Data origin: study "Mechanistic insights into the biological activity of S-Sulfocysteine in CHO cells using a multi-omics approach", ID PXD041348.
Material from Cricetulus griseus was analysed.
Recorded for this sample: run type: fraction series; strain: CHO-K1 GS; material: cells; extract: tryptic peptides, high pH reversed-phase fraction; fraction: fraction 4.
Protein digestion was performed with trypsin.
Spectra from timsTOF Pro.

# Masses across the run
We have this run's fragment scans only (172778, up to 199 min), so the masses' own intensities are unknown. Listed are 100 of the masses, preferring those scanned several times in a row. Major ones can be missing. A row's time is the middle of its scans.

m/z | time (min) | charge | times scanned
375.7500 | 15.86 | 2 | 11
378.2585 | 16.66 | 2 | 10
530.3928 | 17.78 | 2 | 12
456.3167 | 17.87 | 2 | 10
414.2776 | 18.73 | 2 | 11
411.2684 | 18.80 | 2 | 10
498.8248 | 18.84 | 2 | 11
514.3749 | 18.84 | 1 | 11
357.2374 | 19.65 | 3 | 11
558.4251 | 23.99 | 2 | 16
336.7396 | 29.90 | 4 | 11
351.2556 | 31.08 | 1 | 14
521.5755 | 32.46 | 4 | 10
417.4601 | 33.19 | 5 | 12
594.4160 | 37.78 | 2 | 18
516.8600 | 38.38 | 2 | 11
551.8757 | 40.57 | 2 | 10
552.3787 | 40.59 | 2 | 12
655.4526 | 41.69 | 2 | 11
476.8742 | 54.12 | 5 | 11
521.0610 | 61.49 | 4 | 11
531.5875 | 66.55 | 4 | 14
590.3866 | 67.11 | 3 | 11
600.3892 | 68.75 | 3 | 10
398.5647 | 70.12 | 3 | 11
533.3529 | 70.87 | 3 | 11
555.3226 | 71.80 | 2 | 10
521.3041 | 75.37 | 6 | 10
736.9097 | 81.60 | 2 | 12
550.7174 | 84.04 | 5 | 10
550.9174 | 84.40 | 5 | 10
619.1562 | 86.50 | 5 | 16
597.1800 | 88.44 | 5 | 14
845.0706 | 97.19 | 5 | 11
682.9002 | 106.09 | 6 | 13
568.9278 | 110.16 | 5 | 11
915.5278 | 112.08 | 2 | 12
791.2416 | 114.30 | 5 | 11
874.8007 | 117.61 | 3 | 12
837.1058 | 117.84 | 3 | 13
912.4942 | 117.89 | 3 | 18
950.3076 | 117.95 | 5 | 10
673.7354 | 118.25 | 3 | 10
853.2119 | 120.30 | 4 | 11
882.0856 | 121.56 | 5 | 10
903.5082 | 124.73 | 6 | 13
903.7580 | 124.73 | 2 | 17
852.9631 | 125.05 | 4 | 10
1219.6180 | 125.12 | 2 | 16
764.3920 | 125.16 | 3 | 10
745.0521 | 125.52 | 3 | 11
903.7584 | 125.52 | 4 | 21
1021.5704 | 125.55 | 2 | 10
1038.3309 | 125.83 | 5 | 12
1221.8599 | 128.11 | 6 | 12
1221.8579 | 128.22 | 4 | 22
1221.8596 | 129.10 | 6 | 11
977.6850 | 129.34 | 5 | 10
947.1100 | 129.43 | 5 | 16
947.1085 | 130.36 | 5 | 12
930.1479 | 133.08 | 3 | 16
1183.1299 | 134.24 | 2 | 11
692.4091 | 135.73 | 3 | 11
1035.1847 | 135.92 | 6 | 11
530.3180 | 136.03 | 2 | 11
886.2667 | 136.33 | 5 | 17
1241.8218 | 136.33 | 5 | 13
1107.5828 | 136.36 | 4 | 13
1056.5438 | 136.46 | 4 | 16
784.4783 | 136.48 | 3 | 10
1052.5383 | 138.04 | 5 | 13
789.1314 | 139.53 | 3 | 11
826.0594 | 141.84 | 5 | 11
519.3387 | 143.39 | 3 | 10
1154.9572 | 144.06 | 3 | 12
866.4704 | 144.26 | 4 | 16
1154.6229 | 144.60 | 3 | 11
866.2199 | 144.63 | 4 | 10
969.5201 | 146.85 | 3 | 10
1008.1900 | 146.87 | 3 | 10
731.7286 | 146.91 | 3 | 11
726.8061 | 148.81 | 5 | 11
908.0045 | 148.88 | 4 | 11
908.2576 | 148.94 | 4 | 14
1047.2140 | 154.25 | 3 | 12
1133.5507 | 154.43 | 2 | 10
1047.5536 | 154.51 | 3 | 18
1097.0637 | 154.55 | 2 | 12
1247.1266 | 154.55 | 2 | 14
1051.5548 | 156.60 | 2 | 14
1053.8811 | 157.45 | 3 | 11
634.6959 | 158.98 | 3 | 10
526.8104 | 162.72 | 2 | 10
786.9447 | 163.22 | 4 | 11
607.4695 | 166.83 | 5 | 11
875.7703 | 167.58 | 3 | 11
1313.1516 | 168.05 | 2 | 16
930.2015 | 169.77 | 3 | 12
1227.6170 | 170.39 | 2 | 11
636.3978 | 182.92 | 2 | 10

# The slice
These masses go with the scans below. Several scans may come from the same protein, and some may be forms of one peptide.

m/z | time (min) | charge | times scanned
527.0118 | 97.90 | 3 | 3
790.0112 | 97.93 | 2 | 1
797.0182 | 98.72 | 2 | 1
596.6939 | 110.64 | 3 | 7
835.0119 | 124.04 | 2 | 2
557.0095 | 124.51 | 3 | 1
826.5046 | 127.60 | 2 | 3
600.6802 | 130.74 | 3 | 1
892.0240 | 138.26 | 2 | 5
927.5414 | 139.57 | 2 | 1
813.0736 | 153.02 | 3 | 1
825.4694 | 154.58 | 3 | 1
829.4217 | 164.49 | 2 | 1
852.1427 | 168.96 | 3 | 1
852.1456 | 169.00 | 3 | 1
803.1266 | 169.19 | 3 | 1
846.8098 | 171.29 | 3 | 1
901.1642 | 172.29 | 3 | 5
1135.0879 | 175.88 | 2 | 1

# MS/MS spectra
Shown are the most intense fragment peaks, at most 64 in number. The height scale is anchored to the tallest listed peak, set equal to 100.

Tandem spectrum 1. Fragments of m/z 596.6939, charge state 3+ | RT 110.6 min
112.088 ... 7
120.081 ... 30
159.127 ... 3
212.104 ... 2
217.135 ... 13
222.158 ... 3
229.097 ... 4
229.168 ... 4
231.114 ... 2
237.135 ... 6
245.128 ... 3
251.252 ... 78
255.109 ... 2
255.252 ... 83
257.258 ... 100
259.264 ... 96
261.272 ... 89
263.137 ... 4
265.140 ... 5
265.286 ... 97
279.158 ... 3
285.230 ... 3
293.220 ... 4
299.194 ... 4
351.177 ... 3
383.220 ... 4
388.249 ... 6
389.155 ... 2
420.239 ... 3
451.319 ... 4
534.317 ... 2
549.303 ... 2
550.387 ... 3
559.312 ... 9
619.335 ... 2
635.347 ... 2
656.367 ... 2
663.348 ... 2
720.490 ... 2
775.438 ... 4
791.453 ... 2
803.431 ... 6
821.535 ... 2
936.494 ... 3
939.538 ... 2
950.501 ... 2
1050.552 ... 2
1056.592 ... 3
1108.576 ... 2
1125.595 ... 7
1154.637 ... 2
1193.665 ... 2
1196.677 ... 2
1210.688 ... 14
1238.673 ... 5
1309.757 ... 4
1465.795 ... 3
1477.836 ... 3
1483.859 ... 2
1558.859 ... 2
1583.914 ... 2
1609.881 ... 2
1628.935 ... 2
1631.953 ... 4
Peak identities:
| m/z | ion |
|---|---|
| 451.32 | y1 +K[+304.2071] |
| 550.39 | y2 +V |
| 720.49 | y4 +GL |
| 821.54 | y5 +T |
| 420.24 | b1 +[+304.2071]-D |
| 1125.60 | b7 |
| 1238.67 | b8 +L |
| 559.31 | b2-NH3 |
| 656.37 | b3-NH3 |
| 803.43 | b4-NH3 |
| 950.50 | b5-NH3 |
| 1050.55 | b6-H2O |
| 1108.58 | b7-NH3 |
| 1210.69 | a8 |
| 120.08 | Imm-F |
First choice: [+304.2071]-DRPFFTGLVK[+304.2071] (0.90)

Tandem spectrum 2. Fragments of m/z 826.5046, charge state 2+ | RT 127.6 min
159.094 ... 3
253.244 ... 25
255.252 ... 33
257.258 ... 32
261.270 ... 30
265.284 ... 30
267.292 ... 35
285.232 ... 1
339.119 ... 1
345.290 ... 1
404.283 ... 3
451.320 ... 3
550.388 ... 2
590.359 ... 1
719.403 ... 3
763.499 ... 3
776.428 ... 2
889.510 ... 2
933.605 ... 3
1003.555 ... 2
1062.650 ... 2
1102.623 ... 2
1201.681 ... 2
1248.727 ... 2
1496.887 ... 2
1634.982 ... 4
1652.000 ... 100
Peak identities:
| m/z | ion |
|---|---|
| 451.32 | y1 +K[+304.2071] |
| 550.39 | y2 +V |
| 763.50 | y4 +NV |
| 933.61 | y6 +GL |
| 1062.65 | y7 +E |
| 1248.73 | y8 +W |
| 404.28 | b1 +[+304.2071]-V |
| 590.36 | b2 +W |
| 719.40 | b3 +E |
| 776.43 | b4 +G |
| 889.51 | b5 +L |
| 1003.56 | b6 +N |
| 1102.62 | b7 +V |
| 1201.68 | b8 +V |
| 1652.00 | prec |
| 159.09 | Imm-W |
First choice: [+304.2071]-VWEGLNVVK[+304.2071] (0.90)

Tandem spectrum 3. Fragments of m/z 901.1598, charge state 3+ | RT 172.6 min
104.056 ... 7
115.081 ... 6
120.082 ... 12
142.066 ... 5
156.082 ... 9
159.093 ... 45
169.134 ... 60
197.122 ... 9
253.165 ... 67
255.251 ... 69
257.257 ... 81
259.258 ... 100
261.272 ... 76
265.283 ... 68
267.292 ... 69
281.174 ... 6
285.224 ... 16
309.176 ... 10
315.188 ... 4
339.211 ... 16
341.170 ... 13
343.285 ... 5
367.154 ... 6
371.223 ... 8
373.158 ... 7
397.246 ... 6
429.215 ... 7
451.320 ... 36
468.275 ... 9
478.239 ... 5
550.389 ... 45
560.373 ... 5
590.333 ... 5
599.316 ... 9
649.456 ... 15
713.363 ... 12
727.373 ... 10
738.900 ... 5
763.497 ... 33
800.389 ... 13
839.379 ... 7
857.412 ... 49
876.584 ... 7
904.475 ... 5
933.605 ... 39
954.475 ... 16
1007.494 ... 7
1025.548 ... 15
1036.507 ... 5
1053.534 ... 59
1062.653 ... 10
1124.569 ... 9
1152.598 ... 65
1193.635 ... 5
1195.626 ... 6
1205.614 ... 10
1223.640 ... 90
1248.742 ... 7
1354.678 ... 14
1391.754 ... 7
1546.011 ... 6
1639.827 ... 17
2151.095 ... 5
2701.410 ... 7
Relative to scan 2, this peptide measures about 1049.46 Da heavier. The peaks in common include scan 2's y1, y2, y4, y6, y7 and y8. Shifted by that mass: scan 2's b2 to 1639.83 (b12 here).
Peak identities:
| m/z | ion |
|---|---|
| 451.32 | y1 +K[+304.2071] |
| 550.39 | y2 +V |
| 649.46 | y3 +V |
| 763.50 | y4 +N |
| 876.58 | y5 +L |
| 933.61 | y6 +G |
| 1062.65 | y7 +E |
| 1248.74 | y8 +W |
| 468.28 | b1 +[+304.2071]-Y |
| 599.32 | b2 +M |
| 713.36 | b3 +N |
| 800.39 | b4 +S |
| 857.41 | b5 +G |
| 954.48 | b6 +P |
| 1053.53 | b7 +V |
| 1152.60 | b8 +V |
| 1223.64 | b9 +A |
| 1354.68 | b10 +M |
| 1639.83 | b12 +VW |
| 1036.51 | b7-NH3 |
| 1205.61 | b9-H2O |
| 159.09 | Imm-W |
First choice: [+304.2071]-YMNSGPVVAMVWEGLNVVK[+304.2071] (0.99)

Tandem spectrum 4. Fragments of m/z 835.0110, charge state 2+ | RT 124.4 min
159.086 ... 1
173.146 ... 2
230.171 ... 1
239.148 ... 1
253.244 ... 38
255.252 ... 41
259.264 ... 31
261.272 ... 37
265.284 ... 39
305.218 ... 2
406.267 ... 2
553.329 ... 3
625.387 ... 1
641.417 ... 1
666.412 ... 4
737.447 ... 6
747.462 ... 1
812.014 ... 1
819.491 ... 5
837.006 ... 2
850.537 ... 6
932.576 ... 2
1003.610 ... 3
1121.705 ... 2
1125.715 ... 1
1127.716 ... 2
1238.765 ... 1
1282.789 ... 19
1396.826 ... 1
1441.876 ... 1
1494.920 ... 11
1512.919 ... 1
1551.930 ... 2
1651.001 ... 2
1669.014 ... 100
Peak identities:
| m/z | ion |
|---|---|
| 819.49 | y5 |
| 932.58 | y6 +I |
| 1003.61 | y7 +A |
| 406.27 | b1 +[+304.2071]-T |
| 553.33 | b2 +F |
| 666.41 | b3 +I |
| 737.45 | b4 +A |
| 850.54 | b5 +I |
| 1494.92 | b8 +K[+304.2071]PD |
| 1551.93 | b9 +G |
| 1669.01 | prec |
First choice: [+304.2071]-TFIAIK[+304.2071]PDGV (0.90)

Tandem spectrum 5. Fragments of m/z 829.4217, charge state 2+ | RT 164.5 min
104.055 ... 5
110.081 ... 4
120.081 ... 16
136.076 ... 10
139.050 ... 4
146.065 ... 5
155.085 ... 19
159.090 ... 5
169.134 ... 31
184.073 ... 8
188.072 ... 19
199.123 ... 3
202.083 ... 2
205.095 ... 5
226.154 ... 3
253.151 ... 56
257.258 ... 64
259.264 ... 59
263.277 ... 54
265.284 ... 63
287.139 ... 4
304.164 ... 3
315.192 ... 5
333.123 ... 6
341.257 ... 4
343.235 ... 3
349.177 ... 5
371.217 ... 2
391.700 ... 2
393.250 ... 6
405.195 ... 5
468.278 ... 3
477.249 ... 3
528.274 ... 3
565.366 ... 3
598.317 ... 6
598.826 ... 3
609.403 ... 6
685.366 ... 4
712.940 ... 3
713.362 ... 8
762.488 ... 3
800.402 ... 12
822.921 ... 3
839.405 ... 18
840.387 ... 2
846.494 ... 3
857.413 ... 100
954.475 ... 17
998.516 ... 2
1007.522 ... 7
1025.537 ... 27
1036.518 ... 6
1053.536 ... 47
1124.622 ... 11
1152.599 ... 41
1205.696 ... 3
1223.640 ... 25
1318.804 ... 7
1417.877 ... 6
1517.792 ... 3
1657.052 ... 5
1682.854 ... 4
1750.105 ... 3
Against scan 3, this peptide measures about 1043.63 Da lighter. The peaks in common include scan 3's b1, b3, b4, b5, b6, b7, b8 and b9.
Peak identities:
| m/z | ion |
|---|---|
| 205.10 | y1 +W |
| 304.16 | y2 +V |
| 468.28 | b1 +[+304.2071]-Y |
| 713.36 | b3 +MN |
| 800.40 | b4 +S |
| 857.41 | b5 +G |
| 954.48 | b6 +P |
| 1053.54 | b7 +V |
| 1152.60 | b8 +V |
| 1223.64 | b9 +A |
| 839.41 | b5-H2O |
| 840.39 | b5-NH3 |
| 1036.52 | b7-NH3 |
| 685.37 | a3 |
| 1025.54 | a7 |
| 333.12 | internal MNS |
| 104.06 | Imm-M |
| 136.08 | Imm-Y |
| 159.09 | Imm-W |
First choice: [+304.2071]-YMNSGPVVAMVW (0.99)

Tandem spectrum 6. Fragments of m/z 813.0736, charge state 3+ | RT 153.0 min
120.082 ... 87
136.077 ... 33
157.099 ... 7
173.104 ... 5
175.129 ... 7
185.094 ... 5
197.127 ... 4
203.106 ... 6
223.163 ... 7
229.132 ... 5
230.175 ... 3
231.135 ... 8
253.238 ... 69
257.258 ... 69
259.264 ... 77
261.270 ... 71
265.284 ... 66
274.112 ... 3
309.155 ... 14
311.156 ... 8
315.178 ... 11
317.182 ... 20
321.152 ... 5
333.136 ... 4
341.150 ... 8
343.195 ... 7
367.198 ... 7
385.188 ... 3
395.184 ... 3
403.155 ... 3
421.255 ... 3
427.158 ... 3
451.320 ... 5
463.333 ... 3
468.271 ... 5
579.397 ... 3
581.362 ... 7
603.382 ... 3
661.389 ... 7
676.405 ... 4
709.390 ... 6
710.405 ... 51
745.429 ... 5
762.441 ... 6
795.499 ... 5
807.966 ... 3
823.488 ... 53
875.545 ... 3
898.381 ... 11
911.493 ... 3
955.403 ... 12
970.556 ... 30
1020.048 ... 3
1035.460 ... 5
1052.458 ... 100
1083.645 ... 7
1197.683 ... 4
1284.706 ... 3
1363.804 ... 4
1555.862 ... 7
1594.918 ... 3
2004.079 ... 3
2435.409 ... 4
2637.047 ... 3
Peak identities:
| m/z | ion |
|---|---|
| 898.38 | y10 |
| 955.40 | y11 +G |
| 1052.46 | y12 +P |
| 581.36 | b2 +[+304.2071]-YI |
| 710.41 | b3 +E |
| 823.49 | b4 +L |
| 970.56 | b5 +F |
| 1083.65 | b6 +L |
| 1197.68 | b7 +N |
| 1284.71 | b8 +S |
| 120.08 | Imm-F |
| 136.08 | Imm-Y |
First choice: [+304.2071]-YIELFLNSTPGGGSGMGGYGR (0.99)

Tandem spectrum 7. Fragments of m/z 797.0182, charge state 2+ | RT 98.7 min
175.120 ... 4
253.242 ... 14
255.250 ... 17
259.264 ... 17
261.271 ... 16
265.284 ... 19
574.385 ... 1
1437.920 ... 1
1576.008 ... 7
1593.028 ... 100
Peak identities:
| m/z | ion |
|---|---|
| 175.12 | y1 +R |
| 574.39 | b3 +[+304.2071]-GLV |
| 1593.03 | prec |
First choice: [+304.2071]-GLVGEIIK[+304.2071]R (0.90)

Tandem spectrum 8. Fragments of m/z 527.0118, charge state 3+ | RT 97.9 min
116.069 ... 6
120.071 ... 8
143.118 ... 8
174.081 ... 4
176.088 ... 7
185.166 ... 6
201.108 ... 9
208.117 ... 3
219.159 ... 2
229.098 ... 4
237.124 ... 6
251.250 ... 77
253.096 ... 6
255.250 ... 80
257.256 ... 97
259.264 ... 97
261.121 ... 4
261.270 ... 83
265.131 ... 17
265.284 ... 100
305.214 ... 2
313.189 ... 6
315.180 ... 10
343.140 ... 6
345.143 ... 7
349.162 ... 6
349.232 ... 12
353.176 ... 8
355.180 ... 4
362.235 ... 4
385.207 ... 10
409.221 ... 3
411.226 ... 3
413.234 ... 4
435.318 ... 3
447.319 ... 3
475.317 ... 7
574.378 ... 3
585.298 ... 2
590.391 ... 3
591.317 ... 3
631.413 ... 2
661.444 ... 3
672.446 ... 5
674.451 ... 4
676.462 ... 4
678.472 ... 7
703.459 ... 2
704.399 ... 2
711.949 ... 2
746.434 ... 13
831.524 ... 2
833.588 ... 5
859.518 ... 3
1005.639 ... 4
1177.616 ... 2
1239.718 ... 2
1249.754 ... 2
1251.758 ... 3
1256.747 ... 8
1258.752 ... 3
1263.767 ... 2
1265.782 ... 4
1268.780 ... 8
Peak identities:
| m/z | ion |
|---|---|
| 833.59 | y4 |
| 1005.64 | y6 +GD |
| 362.24 | b1 +[+304.2071]-G |
| 475.32 | b2 +L |
| 574.38 | b3 +V |
| 631.41 | b4 +G |
| 746.43 | b5 +D |
| 859.52 | b6 +I |
| 590.39 | y2-NH3 |
| 447.32 | a2 |
| 831.52 | a6 |
| 305.21 | whole tag |
First choice: [+304.2071]-GLVGDIIK[+304.2071]R (0.90)

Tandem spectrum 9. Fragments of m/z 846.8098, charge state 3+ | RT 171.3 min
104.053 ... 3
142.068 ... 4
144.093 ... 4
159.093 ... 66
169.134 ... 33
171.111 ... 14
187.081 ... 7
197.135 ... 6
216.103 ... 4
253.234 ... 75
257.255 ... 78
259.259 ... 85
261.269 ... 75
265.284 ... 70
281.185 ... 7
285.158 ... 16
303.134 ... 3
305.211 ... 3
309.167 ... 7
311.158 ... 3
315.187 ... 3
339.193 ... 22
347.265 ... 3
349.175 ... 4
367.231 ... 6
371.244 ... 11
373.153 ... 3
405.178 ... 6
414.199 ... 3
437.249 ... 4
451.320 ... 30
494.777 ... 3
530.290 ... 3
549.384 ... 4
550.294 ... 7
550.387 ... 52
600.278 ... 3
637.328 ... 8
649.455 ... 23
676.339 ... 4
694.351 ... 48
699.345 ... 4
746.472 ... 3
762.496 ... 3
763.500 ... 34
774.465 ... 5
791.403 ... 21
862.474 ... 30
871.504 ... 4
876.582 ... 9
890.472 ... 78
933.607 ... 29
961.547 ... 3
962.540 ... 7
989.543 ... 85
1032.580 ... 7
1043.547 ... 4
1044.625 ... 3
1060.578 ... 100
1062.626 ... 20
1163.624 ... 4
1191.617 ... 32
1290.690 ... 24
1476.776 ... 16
Compared with scan 3, the neutral mass is about 163.05 Da lighter. Recurring here: that scan's y1, y2, y3, y4, y5 and y6. Shifted by that mass: scan 3's b4 to 637.33 (b3 here), b5 to 694.35 (b4 here), b7 to 890.47 (b6 here), b8 to 989.54 (b7 here), b9 to 1060.58 (b8 here).
Peak identities:
| m/z | ion |
|---|---|
| 451.32 | y1 +K[+304.2071] |
| 550.39 | y2 +V |
| 649.46 | y3 +V |
| 763.50 | y4 +N |
| 876.58 | y5 +L |
| 933.61 | y6 +G |
| 550.29 | b2 +[+304.2071]-MN |
| 637.33 | b3 +S |
| 694.35 | b4 +G |
| 791.40 | b5 +P |
| 890.47 | b6 +V |
| 989.54 | b7 +V |
| 1060.58 | b8 +A |
| 1191.62 | b9 +M |
| 1290.69 | b10 +V |
| 1476.78 | b11 +W |
| 746.47 | y4-NH3 |
| 1044.63 | y7-H2O |
| 676.34 | b4-H2O |
| 1043.55 | b8-NH3 |
| 862.47 | a6 |
| 961.55 | a7 |
| 1032.58 | a8 |
| 1163.62 | a9 |
| 171.11 | internal VA |
| 285.16 | internal GLN |
| 367.23 | internal PVVA |
| 373.15 | internal WEG |
| 414.20 | internal EGLN |
| 104.05 | Imm-M |
| 159.09 | Imm-W |
First choice: [+304.2071]-MNSGPVVAMVWEGLNVVK[+304.2071] (0.99)

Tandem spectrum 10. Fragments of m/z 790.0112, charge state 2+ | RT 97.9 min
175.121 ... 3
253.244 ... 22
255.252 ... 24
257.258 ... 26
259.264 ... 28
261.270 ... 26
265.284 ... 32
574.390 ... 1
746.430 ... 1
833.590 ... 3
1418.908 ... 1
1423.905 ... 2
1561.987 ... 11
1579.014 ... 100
Same neutral mass as scan 8, in a different charge state and at about the same time. The peaks in common include that scan's b3, b5 and y4.
Peak identities:
| m/z | ion |
|---|---|
| 175.12 | y1 +R |
| 833.59 | y4 +IIK[+304.2071] |
| 574.39 | b3 +[+304.2071]-GLV |
| 746.43 | b5 +GD |
| 1579.01 | prec |
First choice: [+304.2071]-GLVGDIIK[+304.2071]R (0.90)

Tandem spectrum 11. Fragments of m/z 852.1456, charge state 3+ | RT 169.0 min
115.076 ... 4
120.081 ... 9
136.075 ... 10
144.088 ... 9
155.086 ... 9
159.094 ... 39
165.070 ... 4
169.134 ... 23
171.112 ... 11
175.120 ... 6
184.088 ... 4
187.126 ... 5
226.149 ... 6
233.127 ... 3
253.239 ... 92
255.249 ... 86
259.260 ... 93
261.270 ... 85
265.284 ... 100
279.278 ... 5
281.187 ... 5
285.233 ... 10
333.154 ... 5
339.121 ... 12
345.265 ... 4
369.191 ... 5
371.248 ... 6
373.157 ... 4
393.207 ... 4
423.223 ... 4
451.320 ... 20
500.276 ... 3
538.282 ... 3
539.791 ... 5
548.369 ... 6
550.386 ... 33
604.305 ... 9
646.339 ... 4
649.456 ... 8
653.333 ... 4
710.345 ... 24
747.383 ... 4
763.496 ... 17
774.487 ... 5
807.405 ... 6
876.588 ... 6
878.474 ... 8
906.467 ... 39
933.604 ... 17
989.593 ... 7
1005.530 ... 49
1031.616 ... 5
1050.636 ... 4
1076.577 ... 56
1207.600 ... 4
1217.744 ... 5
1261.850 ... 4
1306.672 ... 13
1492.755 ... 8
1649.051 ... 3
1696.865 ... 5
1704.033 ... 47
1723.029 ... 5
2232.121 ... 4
Compared with scan 9, the neutral mass is about 16.01 Da heavier. Recurring here: that scan's y1, y2, y3, y4, y5 and y6. Shifted by that mass: that scan's b3 to 653.33, b4 to 710.35, b5 to 807.41, b6 to 906.47, b7 to 1005.53.
Peak identities:
| m/z | ion |
|---|---|
| 451.32 | y1 +K[+304.2071] |
| 550.39 | y2 +V |
| 649.46 | y3 +V |
| 763.50 | y4 +N |
| 876.59 | y5 +L |
| 933.60 | y6 +G |
| 653.33 | b3 +[+304.2071]-M[+15.9949]NS |
| 710.35 | b4 +G |
| 807.41 | b5 +P |
| 906.47 | b6 +V |
| 1005.53 | b7 +V |
| 1076.58 | b8 +A |
| 1207.60 | b9 +M |
| 1306.67 | b10 +V |
| 1492.76 | b11 +W |
| 878.47 | a6 |
| 159.09 | Imm-W |
First choice: [+304.2071]-M[+15.9949]NSGPVVAMVWEGLNVVK[+304.2071] (0.90)

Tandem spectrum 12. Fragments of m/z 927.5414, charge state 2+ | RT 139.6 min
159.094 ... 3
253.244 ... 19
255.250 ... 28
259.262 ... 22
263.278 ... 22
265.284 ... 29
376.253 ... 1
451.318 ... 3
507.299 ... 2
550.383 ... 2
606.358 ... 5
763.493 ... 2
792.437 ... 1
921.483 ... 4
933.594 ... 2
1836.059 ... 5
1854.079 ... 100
Compared with scan 2, the neutral mass is about 202.07 Da heavier. The peaks in common include that scan's y1, y2, y4 and y6. Shifted by that mass: that scan's b1 to 606.36 (b3 here), b2 to 792.44 (b4 here), b3 to 921.48 (b5 here).
Peak identities:
| m/z | ion |
|---|---|
| 451.32 | y1 +K[+304.2071] |
| 550.38 | y2 +V |
| 763.49 | y4 +NV |
| 933.59 | y6 +GL |
| 376.25 | b1 +[+304.2071]-A |
| 507.30 | b2 +M |
| 606.36 | b3 +V |
| 792.44 | b4 +W |
| 921.48 | b5 +E |
| 1854.08 | prec |
| 159.09 | Imm-W |
First choice: [+304.2071]-AMVWEGLNVVK[+304.2071] (0.90)

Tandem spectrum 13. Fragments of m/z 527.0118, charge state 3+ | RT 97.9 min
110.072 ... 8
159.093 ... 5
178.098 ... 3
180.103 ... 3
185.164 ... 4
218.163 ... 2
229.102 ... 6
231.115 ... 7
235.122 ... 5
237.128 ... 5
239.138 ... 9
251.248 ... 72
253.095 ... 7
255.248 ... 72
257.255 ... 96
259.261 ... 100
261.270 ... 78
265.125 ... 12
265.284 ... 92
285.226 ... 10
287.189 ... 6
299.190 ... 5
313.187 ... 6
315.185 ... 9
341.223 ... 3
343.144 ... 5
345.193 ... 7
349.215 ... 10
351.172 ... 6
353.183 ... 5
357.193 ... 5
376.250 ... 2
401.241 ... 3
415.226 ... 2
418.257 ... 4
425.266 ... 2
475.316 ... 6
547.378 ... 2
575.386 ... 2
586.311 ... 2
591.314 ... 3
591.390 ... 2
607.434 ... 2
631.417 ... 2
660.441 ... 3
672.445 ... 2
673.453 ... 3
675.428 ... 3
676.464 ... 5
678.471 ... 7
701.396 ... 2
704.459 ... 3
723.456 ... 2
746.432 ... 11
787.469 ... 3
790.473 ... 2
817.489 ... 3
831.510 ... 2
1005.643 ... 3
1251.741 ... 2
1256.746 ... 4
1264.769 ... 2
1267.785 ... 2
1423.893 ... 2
The same precursor as scan 8 and at about the same time. Shared peaks include scan 8's b2, b4, b5 and y6.
Peak identities:
| m/z | ion |
|---|---|
| 1005.64 | y6 |
| 475.32 | b2 +[+304.2071]-GL |
| 631.42 | b4 +VG |
| 746.43 | b5 +D |
First choice: [+304.2071]-GLVGDIIK[+304.2071]R (0.90)

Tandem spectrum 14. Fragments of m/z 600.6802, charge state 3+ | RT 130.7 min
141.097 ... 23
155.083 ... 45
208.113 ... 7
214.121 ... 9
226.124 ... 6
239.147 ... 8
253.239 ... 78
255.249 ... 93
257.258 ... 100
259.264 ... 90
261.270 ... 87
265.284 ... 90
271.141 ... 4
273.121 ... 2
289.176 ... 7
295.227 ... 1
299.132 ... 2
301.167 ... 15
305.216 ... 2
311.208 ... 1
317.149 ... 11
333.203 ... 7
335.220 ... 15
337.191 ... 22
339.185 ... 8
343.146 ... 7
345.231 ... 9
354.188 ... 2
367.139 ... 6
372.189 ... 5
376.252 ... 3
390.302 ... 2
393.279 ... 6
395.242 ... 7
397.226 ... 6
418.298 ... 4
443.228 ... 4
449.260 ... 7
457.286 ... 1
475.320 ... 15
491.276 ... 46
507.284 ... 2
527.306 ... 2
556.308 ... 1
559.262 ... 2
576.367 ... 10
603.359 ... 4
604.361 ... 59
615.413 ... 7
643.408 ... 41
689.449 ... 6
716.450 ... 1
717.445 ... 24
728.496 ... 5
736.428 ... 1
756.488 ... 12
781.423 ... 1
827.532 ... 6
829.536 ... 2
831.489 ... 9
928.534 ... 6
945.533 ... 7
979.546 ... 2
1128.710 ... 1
Peak identities: no ion series assigned
First choice: unassigned

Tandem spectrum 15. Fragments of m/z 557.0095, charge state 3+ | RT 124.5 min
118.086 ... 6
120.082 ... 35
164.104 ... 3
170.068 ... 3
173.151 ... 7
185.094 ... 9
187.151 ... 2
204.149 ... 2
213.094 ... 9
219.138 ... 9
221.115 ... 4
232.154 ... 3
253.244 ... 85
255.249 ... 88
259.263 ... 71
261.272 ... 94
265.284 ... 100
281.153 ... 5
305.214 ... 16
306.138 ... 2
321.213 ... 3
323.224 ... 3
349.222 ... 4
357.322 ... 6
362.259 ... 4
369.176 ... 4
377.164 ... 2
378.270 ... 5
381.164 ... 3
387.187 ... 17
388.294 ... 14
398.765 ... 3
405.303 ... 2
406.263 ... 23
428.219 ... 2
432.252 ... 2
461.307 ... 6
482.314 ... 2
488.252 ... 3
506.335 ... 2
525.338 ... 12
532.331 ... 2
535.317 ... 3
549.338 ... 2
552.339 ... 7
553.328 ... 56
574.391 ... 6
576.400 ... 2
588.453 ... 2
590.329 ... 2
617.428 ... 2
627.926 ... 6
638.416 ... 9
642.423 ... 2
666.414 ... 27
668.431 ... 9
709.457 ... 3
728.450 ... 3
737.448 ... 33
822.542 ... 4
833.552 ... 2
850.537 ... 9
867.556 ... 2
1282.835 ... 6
Same neutral mass as scan 4, in a different charge state and at about the same time. Recurring here: that scan's b1, b2, b3, b4 and b5.
Peak identities:
| m/z | ion |
|---|---|
| 118.09 | y1 +V |
| 387.19 | y4 +PDG |
| 406.26 | b1 +[+304.2071]-T |
| 553.33 | b2 +F |
| 666.41 | b3 +I |
| 737.45 | b4 +A |
| 850.54 | b5 +I |
| 1282.84 | b6 +K[+304.2071] |
| 369.18 | y4-H2O |
| 535.32 | b2-H2O |
| 378.27 | a1 |
| 525.34 | a2 |
| 638.42 | a3 |
| 709.46 | a4 |
| 822.54 | a5 |
| 617.43 | internal AIK[+304.2071] |
| 120.08 | Imm-F |
| 305.21 | whole tag |
First choice: [+304.2071]-TFIAIK[+304.2071]PDGV (0.99)

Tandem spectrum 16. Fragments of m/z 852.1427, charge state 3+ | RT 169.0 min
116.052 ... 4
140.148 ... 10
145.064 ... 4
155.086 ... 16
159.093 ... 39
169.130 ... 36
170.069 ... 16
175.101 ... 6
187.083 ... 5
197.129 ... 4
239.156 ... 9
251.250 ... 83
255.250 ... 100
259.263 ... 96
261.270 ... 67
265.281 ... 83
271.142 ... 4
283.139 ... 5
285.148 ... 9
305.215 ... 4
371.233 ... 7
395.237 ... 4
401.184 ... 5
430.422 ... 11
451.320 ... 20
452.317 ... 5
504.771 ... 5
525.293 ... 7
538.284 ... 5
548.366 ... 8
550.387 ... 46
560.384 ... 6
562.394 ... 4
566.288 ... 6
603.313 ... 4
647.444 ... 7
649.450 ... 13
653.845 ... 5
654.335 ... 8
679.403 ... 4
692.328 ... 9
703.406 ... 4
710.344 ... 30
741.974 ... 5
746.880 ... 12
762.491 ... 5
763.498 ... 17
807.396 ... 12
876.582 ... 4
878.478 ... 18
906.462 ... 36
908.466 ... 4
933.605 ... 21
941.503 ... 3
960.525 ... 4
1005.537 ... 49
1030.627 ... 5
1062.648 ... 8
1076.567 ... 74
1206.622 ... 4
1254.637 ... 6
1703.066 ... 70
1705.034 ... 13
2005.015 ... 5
Same precursor as scan 11 and at about the same time. Recurring here: scan 11's b7, b8, y1, y2, y3, y4, y5 and y6.
Peak identities:
| m/z | ion |
|---|---|
| 451.32 | y1 +K[+304.2071] |
| 550.39 | y2 +V |
| 649.45 | y3 +V |
| 763.50 | y4 +N |
| 876.58 | y5 +L |
| 933.61 | y6 +G |
| 1062.65 | y7 +E |
| 566.29 | b2 +[+304.2071]-M[+15.9949]N |
| 710.34 | b4 +SG |
| 807.40 | b5 +P |
| 906.46 | b6 +V |
| 1005.54 | b7 +V |
| 1076.57 | b8 +A |
| 2005.02 | b16 |
| 692.33 | b4-H2O |
| 159.09 | Imm-W |
| 305.22 | whole tag |
First choice: [+304.2071]-M[+15.9949]NSGPVVAMVWEGLNVVK[+304.2071] (0.99)

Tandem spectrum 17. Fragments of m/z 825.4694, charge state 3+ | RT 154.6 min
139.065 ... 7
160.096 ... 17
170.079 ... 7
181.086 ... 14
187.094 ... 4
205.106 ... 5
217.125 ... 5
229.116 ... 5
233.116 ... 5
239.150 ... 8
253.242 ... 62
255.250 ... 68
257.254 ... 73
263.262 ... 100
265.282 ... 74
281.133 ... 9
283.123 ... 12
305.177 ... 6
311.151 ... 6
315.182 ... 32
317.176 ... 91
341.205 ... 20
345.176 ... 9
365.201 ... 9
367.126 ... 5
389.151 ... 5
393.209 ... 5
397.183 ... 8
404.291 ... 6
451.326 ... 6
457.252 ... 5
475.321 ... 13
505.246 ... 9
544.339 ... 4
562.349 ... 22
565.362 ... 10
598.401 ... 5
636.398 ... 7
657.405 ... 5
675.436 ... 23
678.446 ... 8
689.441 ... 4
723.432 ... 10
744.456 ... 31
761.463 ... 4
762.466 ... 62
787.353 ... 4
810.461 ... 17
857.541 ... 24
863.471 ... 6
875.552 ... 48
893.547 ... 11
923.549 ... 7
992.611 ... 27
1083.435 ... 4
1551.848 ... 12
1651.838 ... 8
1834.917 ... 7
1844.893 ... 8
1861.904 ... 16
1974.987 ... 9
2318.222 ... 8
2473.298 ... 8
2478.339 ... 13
Peak identities:
| m/z | ion |
|---|---|
| 451.33 | y1 +K[+304.2071] |
| 636.40 | y3 +GQ |
| 723.43 | y4 +S |
| 810.46 | y5 +S |
| 923.55 | y6 +L |
| 565.36 | b2 +[+304.2071]-FL |
| 678.45 | b3 +I |
| 893.55 | b5 +SQ |
| 992.61 | b6 +V |
| 1551.85 | b11 |
| 562.35 | y2-NH3 |
First choice: [+304.2071]-FLISQVLC[+57.0215]SQALSSGQK[+304.2071] (0.90)

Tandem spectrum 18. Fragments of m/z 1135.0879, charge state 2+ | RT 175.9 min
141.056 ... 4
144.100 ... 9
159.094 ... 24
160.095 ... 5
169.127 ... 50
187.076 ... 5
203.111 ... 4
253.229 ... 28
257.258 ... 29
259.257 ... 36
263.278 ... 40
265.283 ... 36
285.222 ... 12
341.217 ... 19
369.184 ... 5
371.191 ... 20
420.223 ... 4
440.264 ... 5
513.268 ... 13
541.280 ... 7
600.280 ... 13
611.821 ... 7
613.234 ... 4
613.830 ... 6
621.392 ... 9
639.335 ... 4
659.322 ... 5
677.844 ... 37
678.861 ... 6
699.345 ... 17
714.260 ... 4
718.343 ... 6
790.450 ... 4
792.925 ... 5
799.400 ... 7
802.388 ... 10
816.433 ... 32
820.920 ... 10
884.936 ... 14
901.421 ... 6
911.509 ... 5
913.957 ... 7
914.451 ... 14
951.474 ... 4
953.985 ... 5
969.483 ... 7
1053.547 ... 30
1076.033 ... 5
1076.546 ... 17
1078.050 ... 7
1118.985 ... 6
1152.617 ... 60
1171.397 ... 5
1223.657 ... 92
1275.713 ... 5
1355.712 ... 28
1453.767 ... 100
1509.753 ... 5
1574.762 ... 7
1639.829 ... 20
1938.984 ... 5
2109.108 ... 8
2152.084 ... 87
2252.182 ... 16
Compared with scan 3, this peptide measures about 432.30 Da lighter. Recurring here: scan 3's b7, b8, b9 and b12. Moved by the same mass: scan 3's y8 to 816.43 (y7 here).
Peak identities:
| m/z | ion |
|---|---|
| 816.43 | y7 |
| 1053.55 | b7 |
| 1152.62 | b8 +V |
| 1223.66 | b9 +A |
| 1453.77 | b11 +MV |
| 1639.83 | b12 +W |
| 1938.98 | b15 +EGL |
| 799.40 | y7-NH3 |
| 159.09 | Imm-W |
First choice: [+304.2071]-YMNSGPVVAMVWEGLNVV (0.85); or none of these (0.15)

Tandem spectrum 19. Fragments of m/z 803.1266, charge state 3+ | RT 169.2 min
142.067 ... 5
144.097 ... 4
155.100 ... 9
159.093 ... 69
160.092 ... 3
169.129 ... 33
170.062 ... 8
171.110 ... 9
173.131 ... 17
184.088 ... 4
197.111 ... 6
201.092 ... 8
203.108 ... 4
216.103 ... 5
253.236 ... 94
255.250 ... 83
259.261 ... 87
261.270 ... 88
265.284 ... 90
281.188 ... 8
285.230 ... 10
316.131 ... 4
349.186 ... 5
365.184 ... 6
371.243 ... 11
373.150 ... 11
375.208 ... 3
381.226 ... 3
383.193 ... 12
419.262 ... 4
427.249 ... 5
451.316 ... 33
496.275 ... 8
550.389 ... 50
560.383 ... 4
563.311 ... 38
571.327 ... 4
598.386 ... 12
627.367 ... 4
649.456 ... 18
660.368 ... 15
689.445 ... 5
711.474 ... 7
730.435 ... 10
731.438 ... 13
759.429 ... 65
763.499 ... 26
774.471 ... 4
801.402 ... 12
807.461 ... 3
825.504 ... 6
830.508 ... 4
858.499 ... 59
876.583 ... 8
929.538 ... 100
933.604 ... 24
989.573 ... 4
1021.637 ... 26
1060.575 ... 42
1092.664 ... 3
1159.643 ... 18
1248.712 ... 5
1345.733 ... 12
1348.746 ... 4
Relative to scan 9, the neutral mass is about 131.05 Da lighter. The peaks in common include that scan's y1, y2, y3, y4, y5 and y6. Moved by the same mass: scan 9's b4 to 563.31 (b3 here), b5 to 660.37 (b4 here), b6 to 759.43 (b5 here), b7 to 858.50 (b6 here), b8 to 929.54 (b7 here).
Peak identities:
| m/z | ion |
|---|---|
| 451.32 | y1 +K[+304.2071] |
| 550.39 | y2 +V |
| 649.46 | y3 +V |
| 763.50 | y4 +N |
| 876.58 | y5 +L |
| 933.60 | y6 +G |
| 1248.71 | y8 +WE |
| 419.26 | b1 +[+304.2071]-N |
| 563.31 | b3 +SG |
| 660.37 | b4 +P |
| 759.43 | b5 +V |
| 858.50 | b6 +V |
| 929.54 | b7 +A |
| 1060.58 | b8 +M |
| 1159.64 | b9 +V |
| 1345.73 | b10 +W |
| 731.44 | a5 |
| 830.51 | a6 |
| 316.13 | internal WE |
| 373.15 | internal WEG |
| 159.09 | Imm-W |
First choice: [+304.2071]-NSGPVVAMVWEGLNVVK[+304.2071] (0.99)

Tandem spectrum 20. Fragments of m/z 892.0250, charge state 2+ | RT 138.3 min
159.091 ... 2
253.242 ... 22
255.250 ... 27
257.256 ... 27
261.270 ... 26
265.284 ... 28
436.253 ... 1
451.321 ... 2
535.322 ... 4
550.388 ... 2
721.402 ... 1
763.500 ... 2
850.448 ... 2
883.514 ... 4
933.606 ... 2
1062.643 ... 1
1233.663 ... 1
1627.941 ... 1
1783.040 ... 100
Compared with scan 12, the neutral mass is about 71.03 Da lighter. The peaks in common include that scan's y1, y2, y4 and y6. Shifted by that mass: scan 12's b3 to 535.32 (b2 here), b4 to 721.40 (b3 here), b5 to 850.45 (b4 here).
Peak identities:
| m/z | ion |
|---|---|
| 451.32 | y1 +K[+304.2071] |
| 550.39 | y2 +V |
| 763.50 | y4 +NV |
| 933.61 | y6 +GL |
| 1062.64 | y7 +E |
| 436.25 | b1 +[+304.2071]-M |
| 535.32 | b2 +V |
| 721.40 | b3 +W |
| 850.45 | b4 +E |
| 1233.66 | b8 |
| 883.51 | prec-NH3^2 |
| 1783.04 | prec |
| 159.09 | Imm-W |
First choice: [+304.2071]-MVWEGLNVVK[+304.2071] (0.90)

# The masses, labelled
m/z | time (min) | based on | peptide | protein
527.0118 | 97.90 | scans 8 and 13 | [+304.2071]-GLVGDIIK[+304.2071]R | Nucleoside diphosphate kinase (G3HBD3)
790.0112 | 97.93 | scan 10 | [+304.2071]-GLVGDIIK[+304.2071]R | Nucleoside diphosphate kinase (G3HBD3)
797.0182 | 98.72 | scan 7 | [+304.2071]-GLVGEIIK[+304.2071]R | a variant or close relative of Nucleoside diphosphate kinase (G3HBD3)
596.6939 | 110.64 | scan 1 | [+304.2071]-DRPFFTGLVK[+304.2071] | a variant or close relative of Nucleoside diphosphate kinase (G3HBD3)
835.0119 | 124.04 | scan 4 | [+304.2071]-TFIAIK[+304.2071]PDGV | Nucleoside diphosphate kinase (G3HBD3)
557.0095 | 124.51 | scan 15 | [+304.2071]-TFIAIK[+304.2071]PDGV | Nucleoside diphosphate kinase (G3HBD3)
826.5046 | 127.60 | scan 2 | [+304.2071]-VWEGLNVVK[+304.2071] | Nucleoside diphosphate kinase (G3HBD3)
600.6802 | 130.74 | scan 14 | unknown | -
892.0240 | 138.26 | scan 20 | [+304.2071]-MVWEGLNVVK[+304.2071] | Nucleoside diphosphate kinase (G3HBD3)
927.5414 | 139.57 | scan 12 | [+304.2071]-AMVWEGLNVVK[+304.2071] | Nucleoside diphosphate kinase (G3HBD3)
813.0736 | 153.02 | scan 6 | [+304.2071]-YIELFLNSTPGGGSGMGGYGR | Hnrnph3
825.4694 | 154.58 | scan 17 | [+304.2071]-FLISQVLC[+57.0215]SQALSSGQK[+304.2071] | Ring finger protein 135 (G3GTS0)
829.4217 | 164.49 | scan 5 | [+304.2071]-YMNSGPVVAMVW | Nucleoside diphosphate kinase (G3HBD3)
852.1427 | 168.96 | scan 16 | [+304.2071]-M[+15.9949]NSGPVVAMVWEGLNVVK[+304.2071] | Nucleoside diphosphate kinase (G3HBD3)
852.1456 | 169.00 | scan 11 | [+304.2071]-M[+15.9949]NSGPVVAMVWEGLNVVK[+304.2071] | Nucleoside diphosphate kinase (G3HBD3)
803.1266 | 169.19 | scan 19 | [+304.2071]-NSGPVVAMVWEGLNVVK[+304.2071] | Nucleoside diphosphate kinase (G3HBD3)
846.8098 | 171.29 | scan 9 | [+304.2071]-MNSGPVVAMVWEGLNVVK[+304.2071] | Nucleoside diphosphate kinase (G3HBD3)
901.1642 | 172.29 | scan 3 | [+304.2071]-YMNSGPVVAMVWEGLNVVK[+304.2071] | Nucleoside diphosphate kinase (G3HBD3)
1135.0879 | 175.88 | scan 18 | [+304.2071]-YMNSGPVVAMVWEGLNVV | Nucleoside diphosphate kinase (G3HBD3)

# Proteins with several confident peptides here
- Scans 1, 2, 3, 4, 5, 7, 8, 9, 10, 11, 12, 13, 15, 16, 18, 19 and 20: 12 peptides of Nucleoside diphosphate kinase (LOC100765627, G3HBD3) or of its close relatives.